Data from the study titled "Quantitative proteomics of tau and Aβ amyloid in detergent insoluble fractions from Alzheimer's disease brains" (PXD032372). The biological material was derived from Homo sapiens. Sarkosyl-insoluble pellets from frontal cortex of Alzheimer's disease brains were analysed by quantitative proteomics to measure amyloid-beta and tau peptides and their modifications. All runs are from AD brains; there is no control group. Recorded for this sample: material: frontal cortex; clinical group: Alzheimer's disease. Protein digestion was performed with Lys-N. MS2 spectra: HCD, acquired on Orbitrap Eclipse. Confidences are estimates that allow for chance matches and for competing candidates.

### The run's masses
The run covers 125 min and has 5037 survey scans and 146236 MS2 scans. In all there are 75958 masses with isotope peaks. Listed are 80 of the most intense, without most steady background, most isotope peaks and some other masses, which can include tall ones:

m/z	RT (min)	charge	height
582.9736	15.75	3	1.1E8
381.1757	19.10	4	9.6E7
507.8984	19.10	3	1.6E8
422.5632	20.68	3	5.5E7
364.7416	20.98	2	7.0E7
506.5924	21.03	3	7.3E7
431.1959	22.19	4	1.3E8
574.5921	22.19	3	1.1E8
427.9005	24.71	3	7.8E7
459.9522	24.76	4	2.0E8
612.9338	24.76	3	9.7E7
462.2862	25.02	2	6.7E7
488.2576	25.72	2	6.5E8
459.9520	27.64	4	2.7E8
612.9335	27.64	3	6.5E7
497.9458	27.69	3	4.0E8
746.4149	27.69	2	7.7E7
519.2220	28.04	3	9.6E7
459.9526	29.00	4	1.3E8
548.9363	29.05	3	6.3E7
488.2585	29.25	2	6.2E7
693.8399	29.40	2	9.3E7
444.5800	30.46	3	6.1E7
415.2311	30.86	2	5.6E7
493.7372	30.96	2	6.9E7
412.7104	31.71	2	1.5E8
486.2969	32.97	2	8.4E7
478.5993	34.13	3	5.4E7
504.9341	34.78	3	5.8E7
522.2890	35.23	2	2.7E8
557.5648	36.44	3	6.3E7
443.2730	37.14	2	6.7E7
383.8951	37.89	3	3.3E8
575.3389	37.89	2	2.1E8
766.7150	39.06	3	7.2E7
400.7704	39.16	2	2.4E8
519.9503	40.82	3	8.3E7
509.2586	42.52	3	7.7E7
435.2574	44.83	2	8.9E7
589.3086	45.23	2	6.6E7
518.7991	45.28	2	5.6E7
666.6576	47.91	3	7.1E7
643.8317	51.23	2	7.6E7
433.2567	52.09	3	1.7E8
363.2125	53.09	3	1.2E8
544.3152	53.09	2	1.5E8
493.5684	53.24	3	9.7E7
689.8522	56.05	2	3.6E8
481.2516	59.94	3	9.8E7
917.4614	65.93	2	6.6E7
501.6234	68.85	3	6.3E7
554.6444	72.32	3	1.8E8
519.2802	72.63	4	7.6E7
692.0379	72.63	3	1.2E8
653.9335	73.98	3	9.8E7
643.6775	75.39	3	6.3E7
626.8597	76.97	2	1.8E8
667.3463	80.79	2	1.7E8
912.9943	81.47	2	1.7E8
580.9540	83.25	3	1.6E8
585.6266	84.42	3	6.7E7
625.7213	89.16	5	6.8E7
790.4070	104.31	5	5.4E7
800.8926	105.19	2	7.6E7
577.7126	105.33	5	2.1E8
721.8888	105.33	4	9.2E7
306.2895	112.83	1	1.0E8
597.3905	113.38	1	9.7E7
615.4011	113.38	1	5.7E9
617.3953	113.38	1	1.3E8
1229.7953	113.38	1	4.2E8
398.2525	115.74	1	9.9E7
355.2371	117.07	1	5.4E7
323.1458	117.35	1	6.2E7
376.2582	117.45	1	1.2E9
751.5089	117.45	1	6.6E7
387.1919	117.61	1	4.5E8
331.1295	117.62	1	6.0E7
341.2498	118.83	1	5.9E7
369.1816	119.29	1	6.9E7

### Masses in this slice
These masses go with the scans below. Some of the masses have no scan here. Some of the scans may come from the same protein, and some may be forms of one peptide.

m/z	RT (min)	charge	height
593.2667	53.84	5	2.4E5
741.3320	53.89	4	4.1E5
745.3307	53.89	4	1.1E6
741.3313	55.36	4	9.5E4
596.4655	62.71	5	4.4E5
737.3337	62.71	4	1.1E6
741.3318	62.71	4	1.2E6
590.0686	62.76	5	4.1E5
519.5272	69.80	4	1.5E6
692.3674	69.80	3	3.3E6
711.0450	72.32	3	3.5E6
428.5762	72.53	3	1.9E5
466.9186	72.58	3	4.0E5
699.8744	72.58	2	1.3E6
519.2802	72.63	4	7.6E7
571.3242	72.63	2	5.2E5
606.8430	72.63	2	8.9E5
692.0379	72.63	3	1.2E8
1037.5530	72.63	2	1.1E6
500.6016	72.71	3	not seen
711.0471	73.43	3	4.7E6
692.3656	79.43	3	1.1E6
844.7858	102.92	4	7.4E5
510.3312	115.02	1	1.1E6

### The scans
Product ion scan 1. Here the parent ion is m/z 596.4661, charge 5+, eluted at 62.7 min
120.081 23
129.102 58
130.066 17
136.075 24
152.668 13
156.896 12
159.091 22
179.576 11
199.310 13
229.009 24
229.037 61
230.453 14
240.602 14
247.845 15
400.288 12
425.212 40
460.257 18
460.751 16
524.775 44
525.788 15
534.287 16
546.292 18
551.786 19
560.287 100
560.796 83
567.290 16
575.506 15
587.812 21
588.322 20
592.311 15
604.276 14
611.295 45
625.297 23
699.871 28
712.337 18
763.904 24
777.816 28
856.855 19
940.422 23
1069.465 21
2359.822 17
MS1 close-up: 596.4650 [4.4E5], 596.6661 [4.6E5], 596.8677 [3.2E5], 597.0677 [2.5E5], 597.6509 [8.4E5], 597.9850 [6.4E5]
Best match: KEIRTQYEAM[+15.9949]ASSNM[+15.9949]HEAEEWYRS
Conf.: 0.90
Source protein: Glial fibrillary acidic protein (GFAP, P14136)
Ions assigned:
  425.212 y3+ +YRS
  611.295 y4+ +W
  940.422 y7+ +AEE
  1069.465 y8+ +E
  777.816 y12++
  856.855 y14++ +AS
  460.257 b7++
  524.775 b8++ +E
  560.287 b9++ +A
  551.786 b9-NH3++
  625.297 b10-NH3++
  136.075 immonium Y
  159.091 immonium W

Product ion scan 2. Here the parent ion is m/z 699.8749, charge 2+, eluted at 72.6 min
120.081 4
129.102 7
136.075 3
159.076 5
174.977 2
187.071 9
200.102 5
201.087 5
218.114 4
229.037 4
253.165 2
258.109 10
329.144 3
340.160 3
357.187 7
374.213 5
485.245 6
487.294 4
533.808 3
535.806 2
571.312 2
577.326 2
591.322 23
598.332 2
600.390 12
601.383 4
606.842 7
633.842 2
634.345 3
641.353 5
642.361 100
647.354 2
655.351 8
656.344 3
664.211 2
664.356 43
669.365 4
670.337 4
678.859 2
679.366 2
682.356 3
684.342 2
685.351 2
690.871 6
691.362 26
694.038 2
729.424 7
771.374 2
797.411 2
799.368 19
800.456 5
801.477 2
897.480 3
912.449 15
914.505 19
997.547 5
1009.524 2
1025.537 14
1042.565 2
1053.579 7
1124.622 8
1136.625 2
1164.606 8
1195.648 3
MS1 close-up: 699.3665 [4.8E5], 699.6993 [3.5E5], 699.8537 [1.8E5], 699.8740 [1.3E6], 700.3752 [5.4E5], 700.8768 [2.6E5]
Best match: DAAARNAELLRQA
Conf.: 0.99
Source protein: Glial fibrillary acidic protein (GFAP, P14136)
Ions assigned:
  218.114 y2+ +QA
  374.213 y3+ +R
  487.294 y4+ +L
  600.390 y5+ +L
  729.424 y6+ +E
  800.456 y7+ +A
  914.505 y8+ +N
  535.806 y9++ +R
  606.842 y11++ +AA
  642.361 y12++ +A
  187.071 b2+ +DA
  258.109 b3+ +A
  329.144 b4+ +A
  485.245 b5+ +R
  799.368 b8+ +NAE
  912.449 b9+ +L
  1025.537 b10+ +L
  591.322 b11++ +R
  655.351 b12++ +Q
  200.102 y2-H2O+
  201.087 y2-NH3+
  357.187 y3-NH3+
  897.480 y8-NH3+
  1053.579 y9-NH3+
  1124.622 y10-NH3+
  1195.648 y11-NH3+
  598.332 y11-NH3++
  633.842 y12-NH3++
  1164.606 b11-NH3+
  159.076 a2+
  771.374 a8+
  997.547 a10+
  690.871 p-H2O++
  691.362 p-NH3++
  634.345 y12-NH3++ isotope

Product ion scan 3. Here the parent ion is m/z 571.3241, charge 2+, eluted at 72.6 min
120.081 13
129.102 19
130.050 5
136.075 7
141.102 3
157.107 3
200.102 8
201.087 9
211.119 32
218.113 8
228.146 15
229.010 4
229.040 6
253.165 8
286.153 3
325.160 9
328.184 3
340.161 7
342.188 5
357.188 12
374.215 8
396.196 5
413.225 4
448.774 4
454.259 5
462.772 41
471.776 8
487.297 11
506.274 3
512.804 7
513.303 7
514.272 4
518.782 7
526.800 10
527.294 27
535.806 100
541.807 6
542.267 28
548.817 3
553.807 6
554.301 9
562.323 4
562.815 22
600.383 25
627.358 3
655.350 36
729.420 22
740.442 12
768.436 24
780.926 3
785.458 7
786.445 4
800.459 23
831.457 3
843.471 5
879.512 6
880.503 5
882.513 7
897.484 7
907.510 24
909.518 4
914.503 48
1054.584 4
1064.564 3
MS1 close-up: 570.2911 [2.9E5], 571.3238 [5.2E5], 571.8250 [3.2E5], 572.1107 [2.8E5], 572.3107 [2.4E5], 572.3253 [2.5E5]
Against scan 2, the neutral mass is about 257.10 Da lighter. Shared peaks include that scan's y2+, y3+, y4+, y5+, y6+, y7+, y8+ and y9++. Moved by the same mass, divided by the ion's charge: that scan's b5+ to 228.146 (b2+ here), b8+ to 542.267 (b5+ here), b9+ to 655.350 (b6+ here), b10+ to 768.436 (b7+ here), b11++ to 462.772 (b8++ here).
Best match: ARNAELLRQA
Conf.: 0.99
Source protein: Glial fibrillary acidic protein (GFAP, P14136)
Ions assigned:
  218.113 y2+ +QA
  374.215 y3+ +R
  487.297 y4+ +L
  600.383 y5+ +L
  729.420 y6+ +E
  800.459 y7+ +A
  914.503 y8+ +N
  535.806 y9++ +R
  228.146 b2+ +AR
  342.188 b3+ +N
  413.225 b4+ +A
  542.267 b5+ +E
  655.350 b6+ +L
  328.184 b6++
  768.436 b7+ +L
  462.772 b8++ +R
  526.800 b9++ +Q
  200.102 y2-H2O+
  201.087 y2-NH3+
  357.188 y3-NH3+
  897.484 y8-NH3+
  527.294 y9-NH3++
  211.119 b2-NH3+
  325.160 b3-NH3+
  396.196 b4-NH3+
  907.510 b8-NH3+
  454.259 b8-NH3++
  514.272 a5+
  627.358 a6+
  740.442 a7+
  562.323 p-H2O++
  562.815 p-NH3++

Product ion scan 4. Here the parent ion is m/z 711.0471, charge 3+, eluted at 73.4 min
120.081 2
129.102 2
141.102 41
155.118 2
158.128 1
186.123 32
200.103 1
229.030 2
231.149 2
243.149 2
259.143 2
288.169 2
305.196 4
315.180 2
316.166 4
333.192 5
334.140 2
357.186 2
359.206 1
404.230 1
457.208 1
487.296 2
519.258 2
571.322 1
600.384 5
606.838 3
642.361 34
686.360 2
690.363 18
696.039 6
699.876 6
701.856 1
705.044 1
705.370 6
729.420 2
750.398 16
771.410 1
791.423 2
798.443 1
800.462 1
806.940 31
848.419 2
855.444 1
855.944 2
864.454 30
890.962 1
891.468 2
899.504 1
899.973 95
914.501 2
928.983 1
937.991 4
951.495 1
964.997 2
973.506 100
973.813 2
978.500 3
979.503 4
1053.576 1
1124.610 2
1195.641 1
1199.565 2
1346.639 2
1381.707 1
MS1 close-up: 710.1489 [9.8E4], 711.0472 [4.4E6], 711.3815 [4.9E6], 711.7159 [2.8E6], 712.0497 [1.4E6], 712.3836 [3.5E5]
Against scan 2, the neutral mass is about 732.38 Da heavier. Shared peaks include that scan's y4+, y5+, y6+, y7+, y8+, y11++ and y12++.
Best match: [+57.0215]-KFADLTDAAARNAELLRQA
Conf.: 0.55
Other contenders: K[+57.0215]FADLTDAAARNAELLRQA, probability 0.35
Source protein: Glial fibrillary acidic protein (GFAP, P14136)
Ions assigned, taking the likeliest candidate:
  487.296 y4+
  600.384 y5+ +L
  729.420 y6+ +E
  800.462 y7+ +A
  914.501 y8+ +N
  571.322 y10++ +AR
  606.838 y11++ +A
  642.361 y12++ +A
  699.876 y13++ +D
  750.398 y14++ +T
  806.940 y15++ +L
  864.454 y16++ +D
  899.973 y17++ +A
  973.506 y18++ +F
  186.123 b1+ +[+57.0215]-K
  333.192 b2+ +F
  404.230 b3+ +A
  519.258 b4+ +D
  848.419 b7+ +LTD
  701.856 b13++
  200.103 y2-H2O+
  357.186 y3-NH3+
  1053.576 y9-NH3+
  1124.610 y10-NH3+
  1195.641 y11-NH3+
  1381.707 y13-NH3+
  855.444 y16-H2O++
  855.944 y16-NH3++
  890.962 y17-H2O++
  891.468 y17-NH3++
  964.997 y18-NH3++
  315.180 b2-H2O+
  316.166 b2-NH3+
  158.128 a1+
  305.196 a2+
  705.044 p-H2O+++
  705.370 p-NH3+++
  334.140 int FAD
  120.081 immonium F

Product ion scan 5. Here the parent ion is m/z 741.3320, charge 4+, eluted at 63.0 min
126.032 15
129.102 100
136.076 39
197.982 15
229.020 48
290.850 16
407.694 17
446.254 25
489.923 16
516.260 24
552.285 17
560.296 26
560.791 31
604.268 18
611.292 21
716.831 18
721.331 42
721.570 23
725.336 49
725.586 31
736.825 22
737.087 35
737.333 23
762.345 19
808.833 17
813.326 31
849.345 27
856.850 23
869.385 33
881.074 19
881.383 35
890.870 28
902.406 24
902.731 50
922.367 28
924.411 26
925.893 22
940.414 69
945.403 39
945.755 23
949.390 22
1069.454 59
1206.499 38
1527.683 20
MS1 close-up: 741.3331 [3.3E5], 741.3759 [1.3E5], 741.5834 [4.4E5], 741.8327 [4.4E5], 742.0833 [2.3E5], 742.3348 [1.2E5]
Compared with scan 1, this peptide measures about 16.00 Da lighter. The peaks in common include that scan's b9++, y4+, y7+, y8+ and y14++.
Best match: KEIRTQYEAMASSNM[+15.9949]HEAEEWYRS
Conf.: 0.65
Other contenders: KEIRTQYEAM[+15.9949]ASSNMHEAEEWYRS, probability 0.20
Source protein: Glial fibrillary acidic protein (GFAP, P14136)
Ions assigned, taking the likeliest candidate:
  611.292 y4+
  869.385 y6+ +EE
  940.414 y7+ +A
  1069.454 y8+ +E
  1206.499 y9+ +H
  856.850 y14++
  922.367 y15++ +M
  902.406 y22+++
  945.403 y23+++ +E
  560.296 b9++
  949.390 y16-NH3++
  516.260 b8-NH3++
  725.336 p-CH4SO++++
  736.825 p-H2O++++
  737.087 p-NH3++++
  136.076 immonium Y
  725.586 p-CH4SO++++ isotope
  737.333 p-NH3++++ isotope

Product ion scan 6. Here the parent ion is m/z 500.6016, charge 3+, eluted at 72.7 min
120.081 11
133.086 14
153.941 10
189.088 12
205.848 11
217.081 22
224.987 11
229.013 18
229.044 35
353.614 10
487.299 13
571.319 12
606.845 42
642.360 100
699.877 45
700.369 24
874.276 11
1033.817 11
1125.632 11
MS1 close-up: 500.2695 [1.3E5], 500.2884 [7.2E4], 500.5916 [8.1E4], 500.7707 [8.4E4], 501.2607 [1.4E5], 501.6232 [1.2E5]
Relative to scan 2, this peptide measures about 101.05 Da heavier. The peaks in common include scan 2's y4+, y11++ and y12++.
Best match: TDAAARNAELLRQA
Conf.: 0.90
Source protein: Glial fibrillary acidic protein (GFAP, P14136)
Ions assigned:
  487.299 y4+
  571.319 y10++
  606.845 y11++ +A
  642.360 y12++ +A
  699.877 y13++ +D
  217.081 b2+ +TD
  189.088 a2+

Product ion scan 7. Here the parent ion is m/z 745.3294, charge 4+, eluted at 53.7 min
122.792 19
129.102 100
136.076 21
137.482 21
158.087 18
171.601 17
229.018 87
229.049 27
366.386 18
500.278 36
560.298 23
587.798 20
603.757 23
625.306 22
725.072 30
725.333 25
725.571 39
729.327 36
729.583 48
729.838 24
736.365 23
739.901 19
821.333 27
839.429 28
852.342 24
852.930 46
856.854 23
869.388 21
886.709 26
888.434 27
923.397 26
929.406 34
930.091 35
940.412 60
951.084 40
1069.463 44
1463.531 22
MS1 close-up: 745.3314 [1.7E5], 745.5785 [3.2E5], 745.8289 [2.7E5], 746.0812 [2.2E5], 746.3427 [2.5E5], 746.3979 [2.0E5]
Same neutral mass as scan 1, in a different charge state, but 9 min earlier. The peaks in common include that scan's b9++, y7+, y8+ and y14++.
Best match: KEIRTQYEAM[+15.9949]ASSNM[+15.9949]HEAEEWYRS
Conf.: 0.90
Source protein: Glial fibrillary acidic protein (GFAP, P14136)
Ions assigned:
  869.388 y6+
  940.412 y7+ +A
  1069.463 y8+ +E
  603.757 y9++ +H
  821.333 y13++
  856.854 y14++ +A
  560.298 b9++
  852.342 y6-NH3+
  923.397 y7-NH3+
  625.306 b10-NH3++
  136.076 immonium Y

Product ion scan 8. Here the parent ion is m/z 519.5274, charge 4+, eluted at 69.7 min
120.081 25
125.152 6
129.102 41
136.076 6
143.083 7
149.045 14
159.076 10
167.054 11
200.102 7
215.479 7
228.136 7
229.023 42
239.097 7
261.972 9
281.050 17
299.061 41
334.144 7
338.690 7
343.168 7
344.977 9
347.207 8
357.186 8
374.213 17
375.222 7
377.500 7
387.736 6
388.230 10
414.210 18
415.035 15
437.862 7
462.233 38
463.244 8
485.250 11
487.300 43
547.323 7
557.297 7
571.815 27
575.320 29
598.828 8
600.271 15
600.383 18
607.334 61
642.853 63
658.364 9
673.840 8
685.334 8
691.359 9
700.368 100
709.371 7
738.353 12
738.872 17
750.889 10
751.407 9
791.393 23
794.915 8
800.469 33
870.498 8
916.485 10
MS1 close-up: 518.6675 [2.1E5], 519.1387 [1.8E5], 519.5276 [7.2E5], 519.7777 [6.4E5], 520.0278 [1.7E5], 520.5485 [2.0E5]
Compared with scan 2, the neutral mass is about 676.35 Da heavier. Shared peaks include that scan's y3+, y4+, y5+ and y7+.
Best match: KFADLTDAAARN[+0.9840]AELLRQA
Conf.: 0.95
Source protein: Glial fibrillary acidic protein (GFAP, P14136)
Ions assigned:
  374.213 y3+ +RQA
  487.300 y4+ +L
  600.383 y5+ +L
  800.469 y7+ +AE
  571.815 y10++ +ARN[+0.9840]
  607.334 y11++ +A
  642.853 y12++ +A
  700.368 y13++ +D
  750.889 y14++ +T
  347.207 b3+ +KFA
  462.233 b4+ +D
  575.320 b5+ +L
  338.690 b6++ +T
  791.393 b7+ +D
  673.840 b13++
  738.353 b14++ +E
  794.915 b15++ +L
  200.102 y2-H2O+
  357.186 y3-NH3+
  598.828 y11-NH3++
  691.359 y13-H2O++
  557.297 b5-H2O+
  658.364 b6-H2O+
  547.323 a5+
  143.083 int AA
  414.210 int AARN[+0.9840]
  120.081 immonium F

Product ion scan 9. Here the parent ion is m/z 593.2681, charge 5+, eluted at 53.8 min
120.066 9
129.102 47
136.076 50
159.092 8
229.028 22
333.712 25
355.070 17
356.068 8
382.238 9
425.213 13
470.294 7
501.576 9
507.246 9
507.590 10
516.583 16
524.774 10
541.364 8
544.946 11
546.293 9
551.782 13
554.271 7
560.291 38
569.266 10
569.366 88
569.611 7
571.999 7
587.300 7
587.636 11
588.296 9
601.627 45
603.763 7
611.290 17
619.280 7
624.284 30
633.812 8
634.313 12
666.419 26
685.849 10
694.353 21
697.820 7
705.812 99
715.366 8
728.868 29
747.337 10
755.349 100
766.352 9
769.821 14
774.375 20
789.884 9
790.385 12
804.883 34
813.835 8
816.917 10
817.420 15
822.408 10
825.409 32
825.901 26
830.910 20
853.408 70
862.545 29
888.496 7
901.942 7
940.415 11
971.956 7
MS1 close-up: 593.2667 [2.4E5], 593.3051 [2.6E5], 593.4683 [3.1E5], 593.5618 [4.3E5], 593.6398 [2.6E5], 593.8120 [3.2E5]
Relative to scan 7, the neutral mass is about 15.98 Da lighter. Shared peaks include scan 7's b9++, y7+ and y9++.
Best match: KEIRTQYEAM[+15.9949]ASSNMHEAEEWYRS
Conf.: 0.90
Source protein: Glial fibrillary acidic protein (GFAP, P14136)
Ions assigned:
  425.213 y3+ +YRS
  611.290 y4+ +W
  940.415 y7+ +AEE
  603.763 y9++ +HE
  769.821 y12++ +SNM
  524.774 b8++
  560.291 b9++ +A
  633.812 b10++ +M[+15.9949]
  551.782 b9-NH3++
  136.076 immonium Y
  159.092 immonium W

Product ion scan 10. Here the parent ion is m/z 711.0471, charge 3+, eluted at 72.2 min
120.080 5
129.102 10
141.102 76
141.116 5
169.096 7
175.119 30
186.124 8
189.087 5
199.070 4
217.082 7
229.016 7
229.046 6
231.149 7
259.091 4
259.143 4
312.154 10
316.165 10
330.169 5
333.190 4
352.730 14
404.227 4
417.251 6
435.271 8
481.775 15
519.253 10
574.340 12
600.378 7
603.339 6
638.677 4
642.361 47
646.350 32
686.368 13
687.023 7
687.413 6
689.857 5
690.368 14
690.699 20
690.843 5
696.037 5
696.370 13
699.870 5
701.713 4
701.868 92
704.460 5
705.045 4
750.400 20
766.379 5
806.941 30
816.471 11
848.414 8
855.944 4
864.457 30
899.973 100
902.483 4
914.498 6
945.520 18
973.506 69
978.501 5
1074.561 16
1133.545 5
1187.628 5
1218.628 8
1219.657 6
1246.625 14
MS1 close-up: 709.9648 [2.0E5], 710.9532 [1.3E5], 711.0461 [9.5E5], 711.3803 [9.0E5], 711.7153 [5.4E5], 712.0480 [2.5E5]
Relative to scan 8, the neutral mass is about 56.04 Da heavier. Shared peaks include scan 8's y5+. Moved by the same mass, divided by the ion's charge: scan 8's b13++ to 701.868, b14++ to 766.379.
Best match: [+57.0215]-KFADLTDAAARNAELLRQA
Conf.: 0.55
Other contenders: K[+57.0215]FADLTDAAARNAELLRQA, probability 0.35
Source protein: Glial fibrillary acidic protein (GFAP, P14136)
Ions assigned, taking the likeliest candidate:
  600.378 y5+
  914.498 y8+ +NAE
  642.361 y12++
  699.870 y13++ +D
  750.400 y14++ +T
  806.941 y15++ +L
  864.457 y16++ +D
  899.973 y17++ +A
  973.506 y18++ +F
  186.124 b1+ +[+57.0215]-K
  333.190 b2+ +F
  404.227 b3+ +A
  519.253 b4+ +D
  848.414 b7+ +LTD
  701.868 b13++
  766.379 b14++ +E
  855.944 y16-NH3++
  316.165 b2-NH3+
  705.045 p-H2O+++
  189.087 int TD-CO
  199.070 int TD-H2O
  217.082 int TD
  120.080 immonium F

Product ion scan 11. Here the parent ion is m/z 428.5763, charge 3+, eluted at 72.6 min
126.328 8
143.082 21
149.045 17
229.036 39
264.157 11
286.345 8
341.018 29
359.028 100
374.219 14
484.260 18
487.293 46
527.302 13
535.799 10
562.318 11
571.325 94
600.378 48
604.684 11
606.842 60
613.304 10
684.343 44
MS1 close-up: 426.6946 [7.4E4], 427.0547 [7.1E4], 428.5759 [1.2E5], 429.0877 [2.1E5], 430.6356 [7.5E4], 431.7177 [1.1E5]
Relative to scan 2, this peptide measures about 115.03 Da lighter. The peaks in common include scan 2's y3+, y4+, y5+, y9++ and y11++. Shifted by that mass: that scan's b3+ to 143.082 (b2+ here), b8+ to 684.343 (b7+ here).
Best match: AAARNAELLRQA
Conf.: 0.99
Source protein: Glial fibrillary acidic protein (GFAP, P14136)
Ions assigned:
  374.219 y3+ +RQA
  487.293 y4+ +L
  600.378 y5+ +L
  535.799 y9++
  571.325 y10++ +A
  606.842 y11++ +A
  143.082 b2+ +AA
  484.260 b5+ +ARN
  684.343 b7+ +AE
  527.302 y9-NH3++
  562.318 y10-H2O++

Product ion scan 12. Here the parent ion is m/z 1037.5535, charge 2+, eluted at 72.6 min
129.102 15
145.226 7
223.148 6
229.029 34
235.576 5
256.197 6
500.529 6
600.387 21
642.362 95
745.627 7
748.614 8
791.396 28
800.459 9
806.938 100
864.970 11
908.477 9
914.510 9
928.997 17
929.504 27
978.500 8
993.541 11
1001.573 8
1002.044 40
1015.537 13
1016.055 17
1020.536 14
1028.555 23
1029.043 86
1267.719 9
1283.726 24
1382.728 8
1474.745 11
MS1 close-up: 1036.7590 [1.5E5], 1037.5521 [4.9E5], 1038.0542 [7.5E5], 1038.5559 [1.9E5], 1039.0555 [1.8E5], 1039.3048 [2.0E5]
Against scan 8, this peptide measures about 0.99 Da lighter. Recurring here: that scan's b7+, y5+ and y7+. Moved by the same mass, divided by the ion's charge: scan 8's y12++ to 642.362.
Best match: KFADLTDAAARNAELLRQA
Conf.: 0.90
Source protein: Glial fibrillary acidic protein (GFAP, P14136)
Ions assigned:
  600.387 y5+
  800.459 y7+ +AE
  914.510 y8+ +N
  1283.726 y12+
  642.362 y12++
  806.938 y15++ +LTD
  791.396 b7+
  1474.745 b14+
  928.997 b17++ +LLR
  1028.555 p-H2O++
  1029.043 p-NH3++
  929.504 b17++ isotope

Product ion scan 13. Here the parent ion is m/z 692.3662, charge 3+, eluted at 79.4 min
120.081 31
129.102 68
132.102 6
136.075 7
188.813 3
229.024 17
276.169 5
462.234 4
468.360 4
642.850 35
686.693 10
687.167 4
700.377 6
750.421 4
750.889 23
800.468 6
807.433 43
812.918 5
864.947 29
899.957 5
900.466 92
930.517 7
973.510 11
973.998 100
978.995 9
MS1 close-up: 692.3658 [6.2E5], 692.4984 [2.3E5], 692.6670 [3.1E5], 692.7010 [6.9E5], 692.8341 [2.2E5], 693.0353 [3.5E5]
The same neutral mass as scan 8, in a different charge state, but 10 min later. Recurring here: scan 8's b4+, y7+, y12++, y13++ and y14++.
Best match: KFADLTDAAARN[+0.9840]AELLRQA
Conf.: 0.80
Other contenders: KFADLTDAAARNAELLRQ[+0.9840]A, probability 0.05; other, probability 0.15
Source protein: Glial fibrillary acidic protein (GFAP, P14136)
Ions assigned, taking the likeliest candidate:
  800.468 y7+
  642.850 y12++
  700.377 y13++ +D
  750.889 y14++ +T
  807.433 y15++ +L
  864.947 y16++ +D
  900.466 y17++ +A
  973.998 y18++ +F
  276.169 b2+ +KF
  462.234 b4+ +AD
  686.693 p-NH3+++
  120.081 immonium F

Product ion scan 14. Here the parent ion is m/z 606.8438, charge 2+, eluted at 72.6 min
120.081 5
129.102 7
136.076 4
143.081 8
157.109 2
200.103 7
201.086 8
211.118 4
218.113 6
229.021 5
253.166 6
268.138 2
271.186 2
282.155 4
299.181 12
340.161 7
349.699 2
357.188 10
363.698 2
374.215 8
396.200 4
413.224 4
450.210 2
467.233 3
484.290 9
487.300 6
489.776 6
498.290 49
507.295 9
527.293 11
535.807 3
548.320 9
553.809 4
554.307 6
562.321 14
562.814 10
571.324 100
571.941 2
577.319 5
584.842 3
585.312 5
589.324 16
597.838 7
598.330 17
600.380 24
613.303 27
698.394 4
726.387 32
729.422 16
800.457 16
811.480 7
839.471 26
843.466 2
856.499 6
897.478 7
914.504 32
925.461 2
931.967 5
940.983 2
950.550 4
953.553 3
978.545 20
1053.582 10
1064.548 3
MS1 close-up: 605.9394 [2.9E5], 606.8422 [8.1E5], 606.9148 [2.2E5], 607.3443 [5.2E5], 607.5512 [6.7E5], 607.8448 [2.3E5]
Relative to scan 11, this peptide measures about 71.03 Da lighter. Recurring here: scan 11's b2+, y3+, y4+, y5+, y9++ and y10++. Shifted by that mass: that scan's b5+ to 413.224 (b4+ here), b7+ to 613.303 (b6+ here).
Best match: AARNAELLRQA
Conf.: 0.99
Source protein: Glial fibrillary acidic protein (GFAP, P14136)
Ions assigned:
  218.113 y2+ +QA
  374.215 y3+ +R
  487.300 y4+ +L
  600.380 y5+ +L
  729.422 y6+ +E
  800.457 y7+ +A
  914.504 y8+ +N
  535.807 y9++ +R
  571.324 y10++ +A
  143.081 b2+ +AA
  299.181 b3+ +R
  413.224 b4+ +N
  613.303 b6+ +AE
  726.387 b7+ +L
  363.698 b7++
  839.471 b8+ +L
  498.290 b9++ +R
  562.321 b10++ +Q
  200.103 y2-H2O+
  201.086 y2-NH3+
  357.188 y3-NH3+
  897.478 y8-NH3+
  1053.582 y9-NH3+
  527.293 y9-NH3++
  562.814 y10-NH3++
  282.155 b3-NH3+
  396.200 b4-NH3+
  467.233 b5-NH3+
  978.545 b9-NH3+
  489.776 b9-NH3++
  553.809 b10-NH3++
  271.186 a3+
  585.312 a6+
  698.394 a7+
  811.480 a8+
  597.838 p-H2O++
  598.330 p-NH3++

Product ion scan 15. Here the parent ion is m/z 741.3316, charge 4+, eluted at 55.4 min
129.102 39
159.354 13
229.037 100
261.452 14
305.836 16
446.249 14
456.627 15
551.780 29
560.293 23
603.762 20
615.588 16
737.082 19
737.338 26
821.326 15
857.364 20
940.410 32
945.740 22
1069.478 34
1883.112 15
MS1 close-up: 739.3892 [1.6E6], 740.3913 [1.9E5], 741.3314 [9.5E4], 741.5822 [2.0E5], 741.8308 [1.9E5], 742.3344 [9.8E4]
Best match: KEIRTQYEAMASSNM[+15.9949]HEAEEWYRS
Conf.: 0.45
Other contenders: KEIRTQYEAM[+15.9949]ASSNMHEAEEWYRS, probability 0.10; other, probability 0.45
Source protein: Glial fibrillary acidic protein (GFAP, P14136), if the peptide is right
Ions assigned, taking the likeliest candidate:
  940.410 y7+
  1069.478 y8+ +E
  603.762 y9++ +H
  821.326 y13++
  560.293 b9++
  551.780 b9-NH3++
  737.082 p-NH3++++
  737.338 p-NH3++++ isotope

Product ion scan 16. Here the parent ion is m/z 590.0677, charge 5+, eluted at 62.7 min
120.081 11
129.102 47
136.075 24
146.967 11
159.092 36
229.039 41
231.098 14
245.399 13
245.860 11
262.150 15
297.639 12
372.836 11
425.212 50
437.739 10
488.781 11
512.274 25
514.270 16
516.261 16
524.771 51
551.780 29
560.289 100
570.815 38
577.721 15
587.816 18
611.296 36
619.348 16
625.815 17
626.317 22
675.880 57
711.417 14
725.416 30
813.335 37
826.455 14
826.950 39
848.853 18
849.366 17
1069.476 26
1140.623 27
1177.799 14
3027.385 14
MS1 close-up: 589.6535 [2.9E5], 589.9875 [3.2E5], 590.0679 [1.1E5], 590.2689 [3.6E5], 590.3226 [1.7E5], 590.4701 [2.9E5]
Relative to scan 9, the neutral mass is about 16.00 Da lighter. Recurring here: that scan's b8++, b9++, y3+ and y4+. Shifted by that mass, divided by the ion's charge: that scan's b10++ to 625.815.
Best match: KEIRTQYEAMASSNMHEAEEWYRS
Conf.: 0.90
Source protein: Glial fibrillary acidic protein (GFAP, P14136)
Ions assigned:
  262.150 y2+ +RS
  425.212 y3+ +Y
  611.296 y4+ +W
  1069.476 y8+
  813.335 y13++
  848.853 y14++ +A
  524.771 b8++
  560.289 b9++ +A
  625.815 b10++ +M
  297.639 y4-NH3++
  516.261 b8-NH3++
  551.780 b9-NH3++
  136.075 immonium Y
  159.092 immonium W
  626.317 b10++ isotope

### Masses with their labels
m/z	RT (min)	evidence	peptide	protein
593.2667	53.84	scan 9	KEIRTQYEAM[+15.9949]ASSNMHEAEEWYRS	GFAP
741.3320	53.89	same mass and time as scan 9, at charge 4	KEIRTQYEAM[+15.9949]ASSNMHEAEEWYRS	GFAP
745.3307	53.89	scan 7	KEIRTQYEAM[+15.9949]ASSNM[+15.9949]HEAEEWYRS	GFAP
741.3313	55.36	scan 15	KEIRTQYEAMASSNM[+15.9949]HEAEEWYRS (only a guess)	GFAP, if the peptide is right
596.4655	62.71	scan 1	KEIRTQYEAM[+15.9949]ASSNM[+15.9949]HEAEEWYRS	GFAP
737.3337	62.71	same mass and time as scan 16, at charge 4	KEIRTQYEAMASSNMHEAEEWYRS	GFAP
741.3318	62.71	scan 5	KEIRTQYEAMASSNM[+15.9949]HEAEEWYRS (site uncertain)	GFAP
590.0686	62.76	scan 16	KEIRTQYEAMASSNMHEAEEWYRS	GFAP
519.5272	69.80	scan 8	KFADLTDAAARN[+0.9840]AELLRQA	GFAP
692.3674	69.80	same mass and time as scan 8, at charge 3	KFADLTDAAARN[+0.9840]AELLRQA	GFAP
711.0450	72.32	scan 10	[+57.0215]-KFADLTDAAARNAELLRQA (site uncertain)	GFAP
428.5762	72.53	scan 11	AAARNAELLRQA	GFAP
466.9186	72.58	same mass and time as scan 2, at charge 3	DAAARNAELLRQA	GFAP
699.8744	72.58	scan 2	DAAARNAELLRQA	GFAP
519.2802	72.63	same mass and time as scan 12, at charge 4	KFADLTDAAARNAELLRQA	GFAP
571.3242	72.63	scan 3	ARNAELLRQA	GFAP
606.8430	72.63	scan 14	AARNAELLRQA	GFAP
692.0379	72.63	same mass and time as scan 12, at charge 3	KFADLTDAAARNAELLRQA	GFAP
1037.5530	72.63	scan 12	KFADLTDAAARNAELLRQA	GFAP
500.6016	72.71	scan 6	TDAAARNAELLRQA	GFAP
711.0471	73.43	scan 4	[+57.0215]-KFADLTDAAARNAELLRQA (site uncertain)	GFAP
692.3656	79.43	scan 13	KFADLTDAAARN[+0.9840]AELLRQA (site uncertain)	GFAP
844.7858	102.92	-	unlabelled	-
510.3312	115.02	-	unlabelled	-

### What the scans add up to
- Scans 1, 2, 3, 4, 5, 6, 7, 8, 9, 10, 11, 12, 13, 14 and 16: 7 peptides of Glial fibrillary acidic protein (GFAP, P14136). These scans cover residues 236-278 of its 432 residues. Scan 15 may belong here too.